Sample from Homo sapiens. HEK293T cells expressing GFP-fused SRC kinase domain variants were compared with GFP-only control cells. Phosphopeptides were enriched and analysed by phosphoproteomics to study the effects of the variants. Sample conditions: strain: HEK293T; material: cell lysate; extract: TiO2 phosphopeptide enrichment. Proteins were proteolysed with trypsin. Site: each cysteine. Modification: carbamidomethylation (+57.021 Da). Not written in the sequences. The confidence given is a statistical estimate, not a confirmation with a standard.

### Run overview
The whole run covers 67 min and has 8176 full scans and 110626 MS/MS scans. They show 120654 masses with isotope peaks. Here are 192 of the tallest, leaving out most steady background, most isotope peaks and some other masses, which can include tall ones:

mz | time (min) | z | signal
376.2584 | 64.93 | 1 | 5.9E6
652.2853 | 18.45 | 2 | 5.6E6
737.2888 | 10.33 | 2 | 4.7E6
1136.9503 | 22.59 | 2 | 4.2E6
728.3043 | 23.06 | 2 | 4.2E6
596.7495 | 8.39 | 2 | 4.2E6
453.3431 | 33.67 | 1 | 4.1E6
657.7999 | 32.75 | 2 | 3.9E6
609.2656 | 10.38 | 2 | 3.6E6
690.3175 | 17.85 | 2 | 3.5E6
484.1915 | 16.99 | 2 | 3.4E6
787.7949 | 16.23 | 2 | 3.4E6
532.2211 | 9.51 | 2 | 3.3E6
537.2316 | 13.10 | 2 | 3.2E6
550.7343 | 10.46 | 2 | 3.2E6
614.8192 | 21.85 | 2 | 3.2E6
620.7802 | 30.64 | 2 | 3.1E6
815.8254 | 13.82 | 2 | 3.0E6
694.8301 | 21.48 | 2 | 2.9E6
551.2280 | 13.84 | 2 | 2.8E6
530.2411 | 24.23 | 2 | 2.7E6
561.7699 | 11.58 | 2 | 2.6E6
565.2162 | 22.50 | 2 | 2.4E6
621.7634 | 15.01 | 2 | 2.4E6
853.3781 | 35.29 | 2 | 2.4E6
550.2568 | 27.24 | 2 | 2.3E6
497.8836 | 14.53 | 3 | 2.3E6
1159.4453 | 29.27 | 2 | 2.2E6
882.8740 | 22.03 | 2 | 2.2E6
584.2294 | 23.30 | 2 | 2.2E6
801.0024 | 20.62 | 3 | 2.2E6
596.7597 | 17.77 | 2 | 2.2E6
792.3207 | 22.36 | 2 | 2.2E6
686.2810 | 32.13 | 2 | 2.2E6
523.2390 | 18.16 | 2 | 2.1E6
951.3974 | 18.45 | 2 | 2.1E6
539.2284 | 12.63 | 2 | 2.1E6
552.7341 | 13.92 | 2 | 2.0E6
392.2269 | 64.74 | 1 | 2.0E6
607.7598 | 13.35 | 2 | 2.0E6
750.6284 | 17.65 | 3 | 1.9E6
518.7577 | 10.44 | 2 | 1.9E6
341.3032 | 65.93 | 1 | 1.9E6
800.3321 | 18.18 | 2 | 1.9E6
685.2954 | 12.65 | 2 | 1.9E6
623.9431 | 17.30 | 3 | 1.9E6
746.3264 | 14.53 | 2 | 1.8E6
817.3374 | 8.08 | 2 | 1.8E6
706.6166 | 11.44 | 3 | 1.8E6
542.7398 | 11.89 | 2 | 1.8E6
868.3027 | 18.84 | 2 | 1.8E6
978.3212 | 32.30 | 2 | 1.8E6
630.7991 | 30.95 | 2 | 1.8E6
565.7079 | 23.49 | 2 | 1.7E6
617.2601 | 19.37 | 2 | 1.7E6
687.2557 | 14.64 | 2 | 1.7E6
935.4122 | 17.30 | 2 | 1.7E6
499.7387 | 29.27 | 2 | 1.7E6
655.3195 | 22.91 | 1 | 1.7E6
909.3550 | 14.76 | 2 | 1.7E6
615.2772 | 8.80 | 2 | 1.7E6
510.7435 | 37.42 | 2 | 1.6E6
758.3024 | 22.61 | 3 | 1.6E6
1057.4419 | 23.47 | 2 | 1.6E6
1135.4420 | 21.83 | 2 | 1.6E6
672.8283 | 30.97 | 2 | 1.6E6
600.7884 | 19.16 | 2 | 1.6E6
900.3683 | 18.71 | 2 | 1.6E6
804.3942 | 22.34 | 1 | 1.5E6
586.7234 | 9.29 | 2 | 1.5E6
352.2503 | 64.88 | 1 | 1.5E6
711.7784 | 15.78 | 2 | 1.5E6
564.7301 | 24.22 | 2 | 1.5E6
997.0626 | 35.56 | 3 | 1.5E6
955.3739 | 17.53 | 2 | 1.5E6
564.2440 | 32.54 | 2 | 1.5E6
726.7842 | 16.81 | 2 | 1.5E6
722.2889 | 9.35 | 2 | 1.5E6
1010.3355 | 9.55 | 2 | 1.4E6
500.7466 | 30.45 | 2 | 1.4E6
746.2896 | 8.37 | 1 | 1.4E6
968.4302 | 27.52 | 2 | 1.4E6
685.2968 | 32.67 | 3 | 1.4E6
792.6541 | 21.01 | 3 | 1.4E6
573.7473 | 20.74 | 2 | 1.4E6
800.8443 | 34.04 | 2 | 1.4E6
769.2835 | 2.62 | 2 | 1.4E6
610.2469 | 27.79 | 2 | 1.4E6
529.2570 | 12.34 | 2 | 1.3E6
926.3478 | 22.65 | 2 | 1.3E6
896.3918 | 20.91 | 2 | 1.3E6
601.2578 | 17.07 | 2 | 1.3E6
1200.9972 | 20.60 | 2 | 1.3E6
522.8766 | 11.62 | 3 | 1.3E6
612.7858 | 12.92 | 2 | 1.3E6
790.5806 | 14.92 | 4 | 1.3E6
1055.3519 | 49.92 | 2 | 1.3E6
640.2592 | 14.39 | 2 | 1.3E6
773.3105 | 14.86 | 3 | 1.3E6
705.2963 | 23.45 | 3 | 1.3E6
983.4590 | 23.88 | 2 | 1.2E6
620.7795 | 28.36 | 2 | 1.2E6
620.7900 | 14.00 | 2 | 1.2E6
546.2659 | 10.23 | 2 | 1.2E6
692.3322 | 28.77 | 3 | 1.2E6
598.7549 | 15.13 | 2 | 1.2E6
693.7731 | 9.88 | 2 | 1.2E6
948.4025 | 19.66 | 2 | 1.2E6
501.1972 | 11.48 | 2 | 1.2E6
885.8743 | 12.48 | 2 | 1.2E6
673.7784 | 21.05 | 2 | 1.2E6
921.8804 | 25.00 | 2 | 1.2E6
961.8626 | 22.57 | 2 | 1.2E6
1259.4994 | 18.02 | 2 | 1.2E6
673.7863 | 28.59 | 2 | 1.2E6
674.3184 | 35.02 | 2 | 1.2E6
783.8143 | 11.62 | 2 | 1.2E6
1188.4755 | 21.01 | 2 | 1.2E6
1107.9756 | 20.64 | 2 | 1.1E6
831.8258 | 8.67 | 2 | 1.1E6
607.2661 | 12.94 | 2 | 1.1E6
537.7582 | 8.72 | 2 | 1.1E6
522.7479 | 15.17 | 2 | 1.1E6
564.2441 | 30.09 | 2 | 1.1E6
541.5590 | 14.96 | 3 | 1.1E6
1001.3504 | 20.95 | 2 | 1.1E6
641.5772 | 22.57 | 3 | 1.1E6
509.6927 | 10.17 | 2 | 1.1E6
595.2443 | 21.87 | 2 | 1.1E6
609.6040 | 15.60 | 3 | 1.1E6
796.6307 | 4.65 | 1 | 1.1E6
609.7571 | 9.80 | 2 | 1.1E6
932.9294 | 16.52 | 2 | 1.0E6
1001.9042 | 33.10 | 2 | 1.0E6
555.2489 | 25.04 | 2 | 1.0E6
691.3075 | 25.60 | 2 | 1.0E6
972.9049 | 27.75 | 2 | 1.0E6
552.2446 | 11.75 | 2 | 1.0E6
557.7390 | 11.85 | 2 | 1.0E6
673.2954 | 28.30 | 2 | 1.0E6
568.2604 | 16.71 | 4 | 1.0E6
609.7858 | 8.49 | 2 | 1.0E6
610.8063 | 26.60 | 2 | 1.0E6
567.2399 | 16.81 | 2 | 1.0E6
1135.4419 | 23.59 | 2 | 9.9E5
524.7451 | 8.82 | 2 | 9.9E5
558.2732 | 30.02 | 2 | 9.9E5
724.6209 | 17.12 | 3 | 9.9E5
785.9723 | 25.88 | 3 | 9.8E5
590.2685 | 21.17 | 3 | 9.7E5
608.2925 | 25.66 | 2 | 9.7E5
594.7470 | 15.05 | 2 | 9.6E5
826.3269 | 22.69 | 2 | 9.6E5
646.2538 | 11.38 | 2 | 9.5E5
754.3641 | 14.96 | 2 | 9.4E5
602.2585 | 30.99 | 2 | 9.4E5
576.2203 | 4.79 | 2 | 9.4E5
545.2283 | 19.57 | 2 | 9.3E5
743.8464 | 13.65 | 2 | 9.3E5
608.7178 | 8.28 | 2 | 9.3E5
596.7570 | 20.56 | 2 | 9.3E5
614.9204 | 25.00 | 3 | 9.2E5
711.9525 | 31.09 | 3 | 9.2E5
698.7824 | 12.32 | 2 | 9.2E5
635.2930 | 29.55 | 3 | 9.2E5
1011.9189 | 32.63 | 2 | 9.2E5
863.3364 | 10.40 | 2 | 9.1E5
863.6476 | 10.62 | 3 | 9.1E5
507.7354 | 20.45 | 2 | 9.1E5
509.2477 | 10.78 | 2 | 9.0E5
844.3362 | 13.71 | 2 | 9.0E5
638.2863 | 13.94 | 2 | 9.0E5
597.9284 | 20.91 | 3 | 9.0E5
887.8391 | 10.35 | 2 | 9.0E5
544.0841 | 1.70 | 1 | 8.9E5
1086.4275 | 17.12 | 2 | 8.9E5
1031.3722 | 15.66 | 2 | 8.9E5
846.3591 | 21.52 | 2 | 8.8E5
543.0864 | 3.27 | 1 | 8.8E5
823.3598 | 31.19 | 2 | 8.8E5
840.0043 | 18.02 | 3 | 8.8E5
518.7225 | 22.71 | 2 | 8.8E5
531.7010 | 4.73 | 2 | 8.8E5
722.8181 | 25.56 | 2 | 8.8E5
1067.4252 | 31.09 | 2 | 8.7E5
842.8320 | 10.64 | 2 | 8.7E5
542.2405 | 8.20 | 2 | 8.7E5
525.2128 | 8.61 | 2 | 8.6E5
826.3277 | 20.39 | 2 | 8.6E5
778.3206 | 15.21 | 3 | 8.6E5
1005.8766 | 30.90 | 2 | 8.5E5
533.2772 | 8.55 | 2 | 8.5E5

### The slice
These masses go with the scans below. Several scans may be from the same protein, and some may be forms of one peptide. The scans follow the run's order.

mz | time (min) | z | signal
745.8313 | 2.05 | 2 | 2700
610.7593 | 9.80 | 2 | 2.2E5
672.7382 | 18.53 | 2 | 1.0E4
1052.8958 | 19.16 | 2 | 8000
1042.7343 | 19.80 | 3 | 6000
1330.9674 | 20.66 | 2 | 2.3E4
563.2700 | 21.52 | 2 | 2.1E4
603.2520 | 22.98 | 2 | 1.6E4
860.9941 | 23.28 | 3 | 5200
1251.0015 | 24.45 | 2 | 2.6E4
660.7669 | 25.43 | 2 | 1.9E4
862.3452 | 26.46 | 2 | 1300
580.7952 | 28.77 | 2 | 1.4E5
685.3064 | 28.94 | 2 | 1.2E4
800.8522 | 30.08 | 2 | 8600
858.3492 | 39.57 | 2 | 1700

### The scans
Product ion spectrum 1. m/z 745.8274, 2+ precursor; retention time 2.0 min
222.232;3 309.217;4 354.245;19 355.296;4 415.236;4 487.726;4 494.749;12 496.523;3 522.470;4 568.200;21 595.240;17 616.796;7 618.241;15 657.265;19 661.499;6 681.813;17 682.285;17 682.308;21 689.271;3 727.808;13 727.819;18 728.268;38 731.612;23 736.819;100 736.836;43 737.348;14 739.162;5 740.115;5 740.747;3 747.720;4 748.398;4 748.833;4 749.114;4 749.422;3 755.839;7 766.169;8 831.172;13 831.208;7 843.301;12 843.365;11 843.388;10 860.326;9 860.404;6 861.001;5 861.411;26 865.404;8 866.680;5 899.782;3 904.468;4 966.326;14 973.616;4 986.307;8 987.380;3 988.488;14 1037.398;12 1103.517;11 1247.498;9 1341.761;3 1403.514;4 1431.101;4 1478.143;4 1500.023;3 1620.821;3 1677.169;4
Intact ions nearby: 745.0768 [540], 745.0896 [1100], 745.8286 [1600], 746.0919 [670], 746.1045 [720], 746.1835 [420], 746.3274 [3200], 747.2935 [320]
Putative IDs:
1. EEEDKDDEEKPK (90%)
Ion assignments: 494.749 y8++, 616.796 y10++, 728.268 b6-H2O, 736.819 p-H2O++, 843.301 b7-H2O, 843.365 y7-NH3, 860.404 y7, 988.488 y8, 1103.517 y9, 1247.498 b10

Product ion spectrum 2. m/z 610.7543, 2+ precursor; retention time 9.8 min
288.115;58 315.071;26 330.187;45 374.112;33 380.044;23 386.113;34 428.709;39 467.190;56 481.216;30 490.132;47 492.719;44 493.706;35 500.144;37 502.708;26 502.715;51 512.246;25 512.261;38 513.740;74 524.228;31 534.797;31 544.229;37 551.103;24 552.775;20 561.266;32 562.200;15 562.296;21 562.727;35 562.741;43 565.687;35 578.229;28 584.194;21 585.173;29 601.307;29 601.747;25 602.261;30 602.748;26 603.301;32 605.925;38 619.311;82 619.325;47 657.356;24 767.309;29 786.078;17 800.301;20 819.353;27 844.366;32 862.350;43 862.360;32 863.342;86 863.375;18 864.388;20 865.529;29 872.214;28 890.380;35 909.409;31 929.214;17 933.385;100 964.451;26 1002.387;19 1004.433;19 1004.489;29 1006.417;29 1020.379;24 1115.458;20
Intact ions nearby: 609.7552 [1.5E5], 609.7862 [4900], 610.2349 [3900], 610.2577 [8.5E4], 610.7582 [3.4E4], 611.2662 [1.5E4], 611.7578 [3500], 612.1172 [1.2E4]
Putative IDs:
1. SEAAY(+79.97)GTNTAR (99%)
Ion assignments: 288.115 b3, 386.113 AAY(+79.97) internal, 467.190 y8++, 493.706 y9-H2O++, 502.715 y9++, 562.296 y5, 601.307 y6-H2O, 601.747 p-H2O++, 619.311 y6, 862.350 y7, 933.385 y8, 1004.433 y9, 1115.458 y10-H2O

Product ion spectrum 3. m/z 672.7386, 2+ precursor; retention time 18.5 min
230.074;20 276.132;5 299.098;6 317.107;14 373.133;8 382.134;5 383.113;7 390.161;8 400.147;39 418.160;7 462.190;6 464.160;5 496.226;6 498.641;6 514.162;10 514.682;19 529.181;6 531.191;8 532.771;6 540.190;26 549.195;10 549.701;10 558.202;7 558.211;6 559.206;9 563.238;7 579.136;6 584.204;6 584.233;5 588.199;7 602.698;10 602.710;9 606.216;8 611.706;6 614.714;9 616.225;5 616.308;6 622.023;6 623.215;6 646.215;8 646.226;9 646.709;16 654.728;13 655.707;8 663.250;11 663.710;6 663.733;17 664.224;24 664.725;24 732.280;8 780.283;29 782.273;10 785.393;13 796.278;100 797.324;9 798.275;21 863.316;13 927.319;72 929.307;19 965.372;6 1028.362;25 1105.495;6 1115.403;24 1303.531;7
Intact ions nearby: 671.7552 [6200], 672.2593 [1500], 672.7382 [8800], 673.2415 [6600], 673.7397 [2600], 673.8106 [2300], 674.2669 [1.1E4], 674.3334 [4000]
Putative IDs:
1. DNSTMGY(+79.97)M(+15.99)MAK (55%)
2. DNSTMGY(+79.97)MM(+15.99)AK (45%)
The doubt is over which residue is modified.
Ion assignments for the first candidate: 230.074 b2, 299.098 b3-H2O, 317.107 b3, 390.161 a4, 400.147 b4-H2O, 418.160 b4, 464.160 y7++, 496.226 y4, 514.682 y8++, 531.191 b5-H2O, 549.195 b5, 558.202 y9++, 579.136 MGY(+79.97)M(+15.99) internal, 588.199 b6-H2O, 606.216 b6, 663.733 p-H2O++, 664.224 p-NH3++, 664.725 p-NH3++ isotope, 732.280 y6-CH4SO, 796.278 y6, 863.316 y7-CH4SO, 927.319 y7, 1028.362 y8, 1115.403 y9

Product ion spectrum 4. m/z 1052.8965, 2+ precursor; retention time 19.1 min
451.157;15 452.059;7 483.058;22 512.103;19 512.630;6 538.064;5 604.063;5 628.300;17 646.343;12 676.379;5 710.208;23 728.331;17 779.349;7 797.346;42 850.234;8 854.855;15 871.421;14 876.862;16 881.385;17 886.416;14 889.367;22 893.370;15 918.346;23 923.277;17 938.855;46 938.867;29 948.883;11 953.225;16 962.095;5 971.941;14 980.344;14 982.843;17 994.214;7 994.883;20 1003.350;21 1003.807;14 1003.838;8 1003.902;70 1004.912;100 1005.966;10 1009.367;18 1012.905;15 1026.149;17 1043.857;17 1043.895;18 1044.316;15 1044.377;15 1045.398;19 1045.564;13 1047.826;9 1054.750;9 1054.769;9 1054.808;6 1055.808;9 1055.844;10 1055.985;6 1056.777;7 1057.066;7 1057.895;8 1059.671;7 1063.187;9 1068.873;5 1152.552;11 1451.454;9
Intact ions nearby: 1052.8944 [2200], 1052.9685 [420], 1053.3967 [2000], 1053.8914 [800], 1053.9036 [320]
Putative IDs:
1. NDS(+79.97)DPTY(+79.97)GQQGHPNTWK (85%)
Ion assignments: 512.103 b4, 628.300 y5-NH3, 710.208 b6, 797.346 y13++, 854.855 y14++, 889.367 y15-H3PO4++, 953.225 b7, 1003.902 p-H3PO4++, 1043.895 p-H2O++, 1044.377 p-NH3++, 1152.552 y10

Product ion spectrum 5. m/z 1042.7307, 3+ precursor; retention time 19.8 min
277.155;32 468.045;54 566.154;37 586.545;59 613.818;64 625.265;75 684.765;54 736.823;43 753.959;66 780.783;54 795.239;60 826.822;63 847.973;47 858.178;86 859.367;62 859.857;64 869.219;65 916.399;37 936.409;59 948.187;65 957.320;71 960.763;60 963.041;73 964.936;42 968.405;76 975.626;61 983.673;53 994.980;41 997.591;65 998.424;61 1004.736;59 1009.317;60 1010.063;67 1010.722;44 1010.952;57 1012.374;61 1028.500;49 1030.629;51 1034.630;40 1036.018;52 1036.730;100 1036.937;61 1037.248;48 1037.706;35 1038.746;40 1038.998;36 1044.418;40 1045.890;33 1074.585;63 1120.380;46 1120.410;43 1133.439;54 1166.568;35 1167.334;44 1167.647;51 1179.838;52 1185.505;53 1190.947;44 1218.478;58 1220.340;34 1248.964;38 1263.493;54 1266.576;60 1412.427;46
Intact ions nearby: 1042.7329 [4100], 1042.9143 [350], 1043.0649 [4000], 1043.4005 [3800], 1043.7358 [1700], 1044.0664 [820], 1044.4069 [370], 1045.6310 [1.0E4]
Putative IDs:
1. GDSGVDTQNSEGNADEEDPLGPNCY(+79.97)YDK (40%)
2. EEEDKDDEEKPKIEDVGS(+79.97)DEEDDS(+79.97)GK (20%)
The evidence is split between these peptides.
Ion assignments for the first candidate: 1010.063 p-H3PO4+++, 1036.730 p-H2O+++

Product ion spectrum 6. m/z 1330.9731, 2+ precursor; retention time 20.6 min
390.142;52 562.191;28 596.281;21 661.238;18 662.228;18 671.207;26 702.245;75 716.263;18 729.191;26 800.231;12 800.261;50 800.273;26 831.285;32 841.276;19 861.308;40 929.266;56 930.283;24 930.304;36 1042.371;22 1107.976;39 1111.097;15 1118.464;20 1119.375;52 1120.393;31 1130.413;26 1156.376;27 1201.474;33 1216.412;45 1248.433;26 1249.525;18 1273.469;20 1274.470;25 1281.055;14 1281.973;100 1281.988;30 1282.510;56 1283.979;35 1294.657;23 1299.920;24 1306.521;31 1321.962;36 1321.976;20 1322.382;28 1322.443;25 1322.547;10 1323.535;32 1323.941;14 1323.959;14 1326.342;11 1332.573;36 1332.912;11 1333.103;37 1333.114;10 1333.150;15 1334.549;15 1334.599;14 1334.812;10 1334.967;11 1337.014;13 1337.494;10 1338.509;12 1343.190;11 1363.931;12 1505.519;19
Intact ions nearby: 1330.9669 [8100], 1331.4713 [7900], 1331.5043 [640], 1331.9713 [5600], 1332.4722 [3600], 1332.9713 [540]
Putative IDs:
1. TEGDEEAEEEQEENLEAS(+79.97)GDY(+79.97)K (90%)
Ion assignments: 390.142 y2, 562.191 y4, 661.238 b6, 702.245 y6-H3PO4, 729.191 y5, 800.231 y6, 831.285 y7-H3PO4, 861.308 b8, 929.266 y7, 1042.371 y8, 1119.375 b10, 1156.376 y9, 1281.973 p-H3PO4++, 1321.962 p-H2O++, 1322.443 p-NH3++, 1505.519 b13

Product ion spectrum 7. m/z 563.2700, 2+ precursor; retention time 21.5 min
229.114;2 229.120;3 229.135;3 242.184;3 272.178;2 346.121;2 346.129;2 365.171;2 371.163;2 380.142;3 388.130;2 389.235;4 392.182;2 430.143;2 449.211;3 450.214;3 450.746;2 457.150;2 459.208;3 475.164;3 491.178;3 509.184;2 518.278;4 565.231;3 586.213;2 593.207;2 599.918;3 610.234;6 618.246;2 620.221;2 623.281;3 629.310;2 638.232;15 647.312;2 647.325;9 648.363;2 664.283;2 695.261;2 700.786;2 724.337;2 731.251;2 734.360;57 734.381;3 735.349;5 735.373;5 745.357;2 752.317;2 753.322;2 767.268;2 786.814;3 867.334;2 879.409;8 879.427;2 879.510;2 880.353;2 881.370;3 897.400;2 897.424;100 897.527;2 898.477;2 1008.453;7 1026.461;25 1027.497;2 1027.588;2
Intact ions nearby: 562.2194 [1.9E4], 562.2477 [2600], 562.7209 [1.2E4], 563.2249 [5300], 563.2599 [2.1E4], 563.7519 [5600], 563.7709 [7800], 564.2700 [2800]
Putative IDs:
1. VEYSEEELK (99%)
Ion assignments: 229.120 b2, 389.235 y3, 392.182 b3, 449.211 y7++, 475.164 SEEE internal, 518.278 y4, 629.310 y5-H2O, 647.325 y5, 734.360 y6, 879.409 y7-H2O, 897.424 y7, 1008.453 y8-H2O, 1026.461 y8

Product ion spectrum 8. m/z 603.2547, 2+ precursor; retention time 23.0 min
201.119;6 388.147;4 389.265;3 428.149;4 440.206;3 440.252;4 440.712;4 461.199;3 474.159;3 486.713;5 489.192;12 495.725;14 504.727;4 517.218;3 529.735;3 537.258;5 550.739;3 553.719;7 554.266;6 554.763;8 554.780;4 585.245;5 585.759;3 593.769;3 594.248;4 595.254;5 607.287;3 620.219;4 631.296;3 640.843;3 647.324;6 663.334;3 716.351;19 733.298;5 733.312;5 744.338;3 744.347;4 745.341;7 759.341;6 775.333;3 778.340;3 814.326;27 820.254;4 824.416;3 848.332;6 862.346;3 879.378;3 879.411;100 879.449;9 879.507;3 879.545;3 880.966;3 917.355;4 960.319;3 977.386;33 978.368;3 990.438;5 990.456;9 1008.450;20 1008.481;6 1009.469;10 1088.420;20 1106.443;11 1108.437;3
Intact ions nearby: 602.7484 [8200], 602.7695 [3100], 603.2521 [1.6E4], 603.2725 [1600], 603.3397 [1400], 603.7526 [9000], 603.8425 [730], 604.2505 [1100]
Compared with scan 7, the neutral mass is about 79.97 Da heavier. Recurring here: scan 7's y5. Shifted by that mass, divided by the ion's charge: that scan's y6 to 814.326, y7 to 977.386, y7++ to 489.192, y8 to 1106.443.
Putative IDs:
1. VEYS(+79.97)EEELK (99%)
Ion assignments: 440.206 y7-H3PO4++, 461.199 b4-H3PO4, 489.192 y7++, 504.727 y8-H3PO4++, 553.719 y8++, 554.266 p-H3PO4++, 554.763 p-H3PO4++ isotope, 594.248 p-H2O++, 647.324 y5, 716.351 y6-H3PO4, 814.326 y6, 848.332 b7-H3PO4, 879.411 y7-H3PO4, 977.386 y7, 1008.450 y8-H3PO4, 1088.420 y8-H2O, 1106.443 y8

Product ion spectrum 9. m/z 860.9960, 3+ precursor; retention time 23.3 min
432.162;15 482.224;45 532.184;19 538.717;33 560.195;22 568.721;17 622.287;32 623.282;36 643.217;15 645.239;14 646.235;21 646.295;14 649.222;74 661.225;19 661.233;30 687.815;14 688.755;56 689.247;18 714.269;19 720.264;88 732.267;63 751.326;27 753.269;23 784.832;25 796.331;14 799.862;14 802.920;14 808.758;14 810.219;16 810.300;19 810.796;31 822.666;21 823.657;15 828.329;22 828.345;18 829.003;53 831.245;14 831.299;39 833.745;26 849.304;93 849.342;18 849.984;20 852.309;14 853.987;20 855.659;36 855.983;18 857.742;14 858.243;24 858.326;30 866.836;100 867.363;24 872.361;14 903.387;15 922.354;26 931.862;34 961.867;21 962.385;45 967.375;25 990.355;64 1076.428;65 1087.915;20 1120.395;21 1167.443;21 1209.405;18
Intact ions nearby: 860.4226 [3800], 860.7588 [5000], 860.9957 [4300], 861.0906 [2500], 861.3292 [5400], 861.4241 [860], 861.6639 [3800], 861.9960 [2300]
Putative IDs:
1. TEGDEEAEEEQEENLEASGDY(+79.97)K (45%)
2. TEGDEEAEEEQEENLEAS(+79.97)GDYK (45%)
The doubt is over which residue is modified.
Ion assignments for the first candidate: 532.184 b5, 538.717 y9++, 643.217 b6-H2O, 649.222 y5, 661.233 b6, 720.264 y6, 732.267 b7, 828.329 p-H3PO4+++, 831.299 y7-H2O, 849.304 y7, 852.309 y14-NH3++, 962.385 y8, 990.355 b9, 1076.428 y9

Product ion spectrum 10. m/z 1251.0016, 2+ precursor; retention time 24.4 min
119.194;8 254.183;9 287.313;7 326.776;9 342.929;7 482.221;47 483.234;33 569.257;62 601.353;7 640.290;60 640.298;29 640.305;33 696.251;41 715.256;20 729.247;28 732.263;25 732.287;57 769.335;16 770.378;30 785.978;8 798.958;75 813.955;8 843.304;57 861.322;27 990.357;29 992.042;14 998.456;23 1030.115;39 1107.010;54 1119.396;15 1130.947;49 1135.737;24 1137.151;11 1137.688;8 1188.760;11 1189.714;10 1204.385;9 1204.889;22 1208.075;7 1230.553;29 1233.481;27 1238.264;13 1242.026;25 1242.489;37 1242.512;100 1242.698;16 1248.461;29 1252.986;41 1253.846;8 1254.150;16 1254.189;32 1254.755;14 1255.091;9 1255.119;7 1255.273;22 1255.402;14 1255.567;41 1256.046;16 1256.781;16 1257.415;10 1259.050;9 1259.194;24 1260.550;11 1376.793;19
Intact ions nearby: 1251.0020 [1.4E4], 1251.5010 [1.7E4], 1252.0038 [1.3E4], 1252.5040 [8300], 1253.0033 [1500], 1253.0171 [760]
Compared with scan 6, the neutral mass is about 159.94 Da lighter. Recurring here: scan 6's b8 and b10. Shifted by that mass: scan 6's y5 to 569.257, y6 to 640.290, y7 to 769.335.
Putative IDs:
1. TEGDEEAEEEQEENLEASGDYK (90%)
Ion assignments: 482.221 y4, 569.257 y5, 640.290 y6, 732.263 b7, 769.335 y7, 843.304 b8-H2O, 861.322 b8, 990.357 b9, 1119.396 b10, 1242.489 p-NH3++

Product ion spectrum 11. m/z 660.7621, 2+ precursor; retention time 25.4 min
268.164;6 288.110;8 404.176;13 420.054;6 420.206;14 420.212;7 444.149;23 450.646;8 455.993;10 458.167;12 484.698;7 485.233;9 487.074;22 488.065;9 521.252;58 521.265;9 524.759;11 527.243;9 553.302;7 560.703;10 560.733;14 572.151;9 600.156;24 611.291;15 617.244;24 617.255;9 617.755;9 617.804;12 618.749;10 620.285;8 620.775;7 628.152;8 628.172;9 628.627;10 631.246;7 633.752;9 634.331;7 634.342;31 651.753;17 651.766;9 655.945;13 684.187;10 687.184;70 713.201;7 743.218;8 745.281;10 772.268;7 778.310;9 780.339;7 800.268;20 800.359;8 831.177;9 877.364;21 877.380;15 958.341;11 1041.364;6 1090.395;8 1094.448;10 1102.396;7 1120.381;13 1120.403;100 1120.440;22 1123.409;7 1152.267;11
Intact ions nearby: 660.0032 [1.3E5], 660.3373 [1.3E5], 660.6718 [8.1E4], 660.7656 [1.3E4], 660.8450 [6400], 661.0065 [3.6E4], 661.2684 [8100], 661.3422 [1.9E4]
Putative IDs:
1. SIY(+79.97)Y(+79.97)ITGESK (99%)
Ion assignments: 420.206 y4, 444.149 b3, 458.167 Y(+79.97)IT internal, 521.252 y5, 560.703 y8++, 617.244 y9++, 634.342 y6, 651.753 p-H2O++, 687.184 b4, 772.268 a5, 800.268 b5, 877.364 y7, 958.341 b7, 1102.396 y8-H2O, 1120.403 y8

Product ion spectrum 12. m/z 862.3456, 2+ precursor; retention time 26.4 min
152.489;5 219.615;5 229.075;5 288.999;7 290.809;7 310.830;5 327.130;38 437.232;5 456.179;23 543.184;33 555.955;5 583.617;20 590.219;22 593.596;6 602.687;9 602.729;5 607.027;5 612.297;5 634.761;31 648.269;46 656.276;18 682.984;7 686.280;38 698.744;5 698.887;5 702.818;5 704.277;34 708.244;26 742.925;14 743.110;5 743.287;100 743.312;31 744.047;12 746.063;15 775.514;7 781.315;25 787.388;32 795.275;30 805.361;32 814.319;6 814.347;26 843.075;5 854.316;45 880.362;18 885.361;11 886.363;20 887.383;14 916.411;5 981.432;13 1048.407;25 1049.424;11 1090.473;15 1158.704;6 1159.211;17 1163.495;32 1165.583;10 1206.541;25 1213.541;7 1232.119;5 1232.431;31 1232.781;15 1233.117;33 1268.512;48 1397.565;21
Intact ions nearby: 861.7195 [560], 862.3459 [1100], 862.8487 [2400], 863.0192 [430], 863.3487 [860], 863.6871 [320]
Putative IDs:
1. YYEGYYAAGPGY(+79.97)GGR (90%)
Ion assignments: 327.130 b2, 456.179 b3, 634.761 y12++, 743.287 y7, 814.319 y8, 885.361 y9, 1048.407 y10, 1268.512 y12, 1397.565 y13

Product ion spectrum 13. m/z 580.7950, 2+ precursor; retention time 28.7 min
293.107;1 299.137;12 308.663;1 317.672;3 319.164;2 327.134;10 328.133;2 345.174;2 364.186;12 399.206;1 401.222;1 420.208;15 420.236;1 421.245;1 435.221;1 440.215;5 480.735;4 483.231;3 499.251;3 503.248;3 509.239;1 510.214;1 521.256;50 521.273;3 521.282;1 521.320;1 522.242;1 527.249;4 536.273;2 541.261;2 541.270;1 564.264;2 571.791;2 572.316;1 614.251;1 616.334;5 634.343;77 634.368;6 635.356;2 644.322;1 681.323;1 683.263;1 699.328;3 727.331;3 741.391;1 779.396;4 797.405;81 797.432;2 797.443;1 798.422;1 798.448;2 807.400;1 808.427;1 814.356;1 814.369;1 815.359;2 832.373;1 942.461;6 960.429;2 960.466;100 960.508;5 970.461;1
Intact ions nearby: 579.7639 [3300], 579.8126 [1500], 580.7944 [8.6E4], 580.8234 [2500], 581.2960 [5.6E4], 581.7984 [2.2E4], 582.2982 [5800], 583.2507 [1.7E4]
Relative to scan 11, this peptide measures about 159.93 Da lighter. Recurring here: that scan's y4, y5 and y6. Moved by the same mass, divided by the ion's charge: scan 11's b4 to 527.249, y8 to 960.466, y8++ to 480.735.
Putative IDs:
1. SIYYITGESK (99%)
Ion assignments: 299.137 YY-CO internal, 308.663 y6-H2O++, 317.672 y6++, 327.134 YY internal, 345.174 y3-H2O, 364.186 b3, 399.206 y7++, 420.208 y4, 435.221 YITG internal, 440.215 IYY internal, 480.735 y8++, 503.248 y5-H2O, 509.239 b4-H2O, 521.256 y5, 527.249 b4, 541.261 YYIT internal, 571.791 p-H2O++, 616.334 y6-H2O, 634.343 y6, 741.391 b6, 779.396 y7-H2O, 797.405 y7, 942.461 y8-H2O, 960.466 y8

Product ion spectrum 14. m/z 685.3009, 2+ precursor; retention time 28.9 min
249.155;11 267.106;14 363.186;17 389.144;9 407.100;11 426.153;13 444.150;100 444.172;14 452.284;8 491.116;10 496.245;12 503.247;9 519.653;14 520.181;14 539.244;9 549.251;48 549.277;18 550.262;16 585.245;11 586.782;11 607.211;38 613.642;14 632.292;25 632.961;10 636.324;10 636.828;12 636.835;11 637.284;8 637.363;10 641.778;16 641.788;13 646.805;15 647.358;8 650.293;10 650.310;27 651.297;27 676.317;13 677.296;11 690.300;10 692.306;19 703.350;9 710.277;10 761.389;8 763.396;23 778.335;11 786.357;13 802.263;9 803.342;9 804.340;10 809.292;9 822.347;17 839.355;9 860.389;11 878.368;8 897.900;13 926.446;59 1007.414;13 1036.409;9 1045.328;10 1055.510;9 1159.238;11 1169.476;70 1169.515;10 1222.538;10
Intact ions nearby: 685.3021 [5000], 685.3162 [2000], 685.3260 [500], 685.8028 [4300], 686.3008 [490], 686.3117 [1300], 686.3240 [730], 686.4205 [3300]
Against scan 11, this peptide measures about 49.08 Da heavier. The peaks in common include scan 11's b3. Shifted by that mass, divided by the ion's charge: scan 11's b7 to 1007.414 (b8 here), y7 to 926.446 (y8 here), y8 to 1169.476 (y9 here), y8++ to 585.245 (y9++ here), y9++ to 641.788 (y10++ here).
Putative IDs:
1. SIY(+79.97)YITGESKE (99%)
Ion assignments: 363.186 y3, 407.100 Y(+79.97)Y internal, 444.150 b3, 520.181 IY(+79.97)Y internal, 549.251 y5, 585.245 y9++, 607.211 b4, 632.292 y6-H2O, 641.788 y10++, 650.293 y6, 763.396 y7, 803.342 b6-H2O, 878.368 b7, 926.446 y8, 1007.414 b8, 1169.476 y9, 1222.538 b10

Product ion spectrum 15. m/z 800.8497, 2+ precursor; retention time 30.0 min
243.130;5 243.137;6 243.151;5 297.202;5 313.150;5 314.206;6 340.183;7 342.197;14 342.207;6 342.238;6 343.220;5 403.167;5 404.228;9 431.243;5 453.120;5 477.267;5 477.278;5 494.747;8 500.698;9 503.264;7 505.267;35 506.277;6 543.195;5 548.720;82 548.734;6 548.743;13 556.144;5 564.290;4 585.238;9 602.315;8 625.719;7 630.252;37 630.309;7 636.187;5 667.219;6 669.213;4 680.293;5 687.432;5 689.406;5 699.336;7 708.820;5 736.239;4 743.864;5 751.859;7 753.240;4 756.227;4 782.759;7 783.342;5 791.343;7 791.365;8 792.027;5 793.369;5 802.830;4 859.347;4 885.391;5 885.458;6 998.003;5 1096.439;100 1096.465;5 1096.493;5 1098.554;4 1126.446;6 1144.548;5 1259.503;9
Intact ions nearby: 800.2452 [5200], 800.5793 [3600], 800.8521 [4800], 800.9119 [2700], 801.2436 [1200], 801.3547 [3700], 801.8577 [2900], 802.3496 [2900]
Putative IDs:
1. ELVYPPDY(+79.97)NPEGK (90%)
Ion assignments: 243.137 b2, 314.206 a3, 342.207 b3, 505.267 b4, 548.720 y9++, 602.315 b5, 630.252 y10++, 667.219 PPDY(+79.97)N internal, 751.859 p-H3PO4++, 1096.439 y9, 1259.503 y10

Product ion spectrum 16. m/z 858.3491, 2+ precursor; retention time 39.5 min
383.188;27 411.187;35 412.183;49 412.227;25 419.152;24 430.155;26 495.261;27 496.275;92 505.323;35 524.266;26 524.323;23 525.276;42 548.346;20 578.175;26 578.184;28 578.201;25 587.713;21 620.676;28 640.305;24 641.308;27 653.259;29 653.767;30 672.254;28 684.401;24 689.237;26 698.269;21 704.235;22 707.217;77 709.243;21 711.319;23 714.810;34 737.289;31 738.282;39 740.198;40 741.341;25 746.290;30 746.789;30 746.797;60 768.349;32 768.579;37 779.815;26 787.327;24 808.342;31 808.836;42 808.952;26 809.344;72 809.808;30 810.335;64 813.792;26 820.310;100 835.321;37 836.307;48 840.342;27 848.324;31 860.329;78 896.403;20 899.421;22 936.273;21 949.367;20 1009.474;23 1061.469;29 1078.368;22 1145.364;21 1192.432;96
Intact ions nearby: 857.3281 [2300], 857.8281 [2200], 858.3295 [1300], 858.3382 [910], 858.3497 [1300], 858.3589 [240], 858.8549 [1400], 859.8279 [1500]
Putative IDs:
1. (-17.03)-QIGEIDEQIECY(+79.97)R (99%)
Ion assignments: 383.188 a4, 411.187 b4, 496.275 a5, 524.266 b5, 578.175 y3, 587.713 y8-H2O++, 653.259 y9++, 653.767 y9++ isotope, 707.217 y4, 737.289 y11-H2O++, 746.290 y11++, 746.789 y11++ isotope, 768.349 b7, 809.344 p-H3PO4++, 820.310 y5, 896.403 b8, 1009.474 b9, 1192.432 y8

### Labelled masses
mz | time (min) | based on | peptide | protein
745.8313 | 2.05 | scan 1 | EEEDKDDEEKPK | HSP90AB1 (or a close relative)
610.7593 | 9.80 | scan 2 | SEAAY(+79.97)GTNTAR | BAHCC1
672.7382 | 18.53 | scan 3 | DNSTMGY(+79.97)M(+15.99)MAK (site uncertain) | HSP90AB1 (or a close relative)
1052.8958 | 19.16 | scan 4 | NDS(+79.97)DPTY(+79.97)GQQGHPNTWK | LPP
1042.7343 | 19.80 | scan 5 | GDSGVDTQNSEGNADEEDPLGPNCY(+79.97)YDK (only a guess) | LSM14A, if the peptide is right
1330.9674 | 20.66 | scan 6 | TEGDEEAEEEQEENLEAS(+79.97)GDY(+79.97)K | XRCC6
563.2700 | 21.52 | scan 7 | VEYSEEELK | XRCC6
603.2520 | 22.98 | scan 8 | VEYS(+79.97)EEELK | XRCC6
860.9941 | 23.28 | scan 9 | TEGDEEAEEEQEENLEASGDY(+79.97)K (site uncertain) | XRCC6
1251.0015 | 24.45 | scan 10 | TEGDEEAEEEQEENLEASGDYK | XRCC6
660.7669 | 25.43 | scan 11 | SIY(+79.97)Y(+79.97)ITGESK | HSP90AB1 (or a close relative)
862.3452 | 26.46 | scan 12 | YYEGYYAAGPGY(+79.97)GGR | LPP
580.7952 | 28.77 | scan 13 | SIYYITGESK | HSP90AB1 (or a close relative)
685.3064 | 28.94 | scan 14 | SIY(+79.97)YITGESKE | HSP90AB1 (or a close relative)
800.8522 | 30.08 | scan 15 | ELVYPPDY(+79.97)NPEGK | XRCC6
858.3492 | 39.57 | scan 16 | (-17.03)-QIGEIDEQIECY(+79.97)R | ZNF830

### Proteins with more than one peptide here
- Scans 1, 3, 11, 13 and 14: 4 peptides of Heat shock protein HSP 90-beta (HSP90AB1, P08238). These scans cover residues 238-249, 482-492 and 613-623 of its 724 residues. Each could also come from a close relative.
- Scans 4 and 12: 2 peptides of Lipoma-preferred partner (LPP, Q93052). These scans cover residues 296-327 of its 612 residues.
- Scans 6, 7, 8, 9, 10 and 15: 3 peptides of X-ray repair cross-complementing protein 6 (XRCC6, P12956). These scans cover residues 10-31, 527-539 and 557-565 of its 609 residues.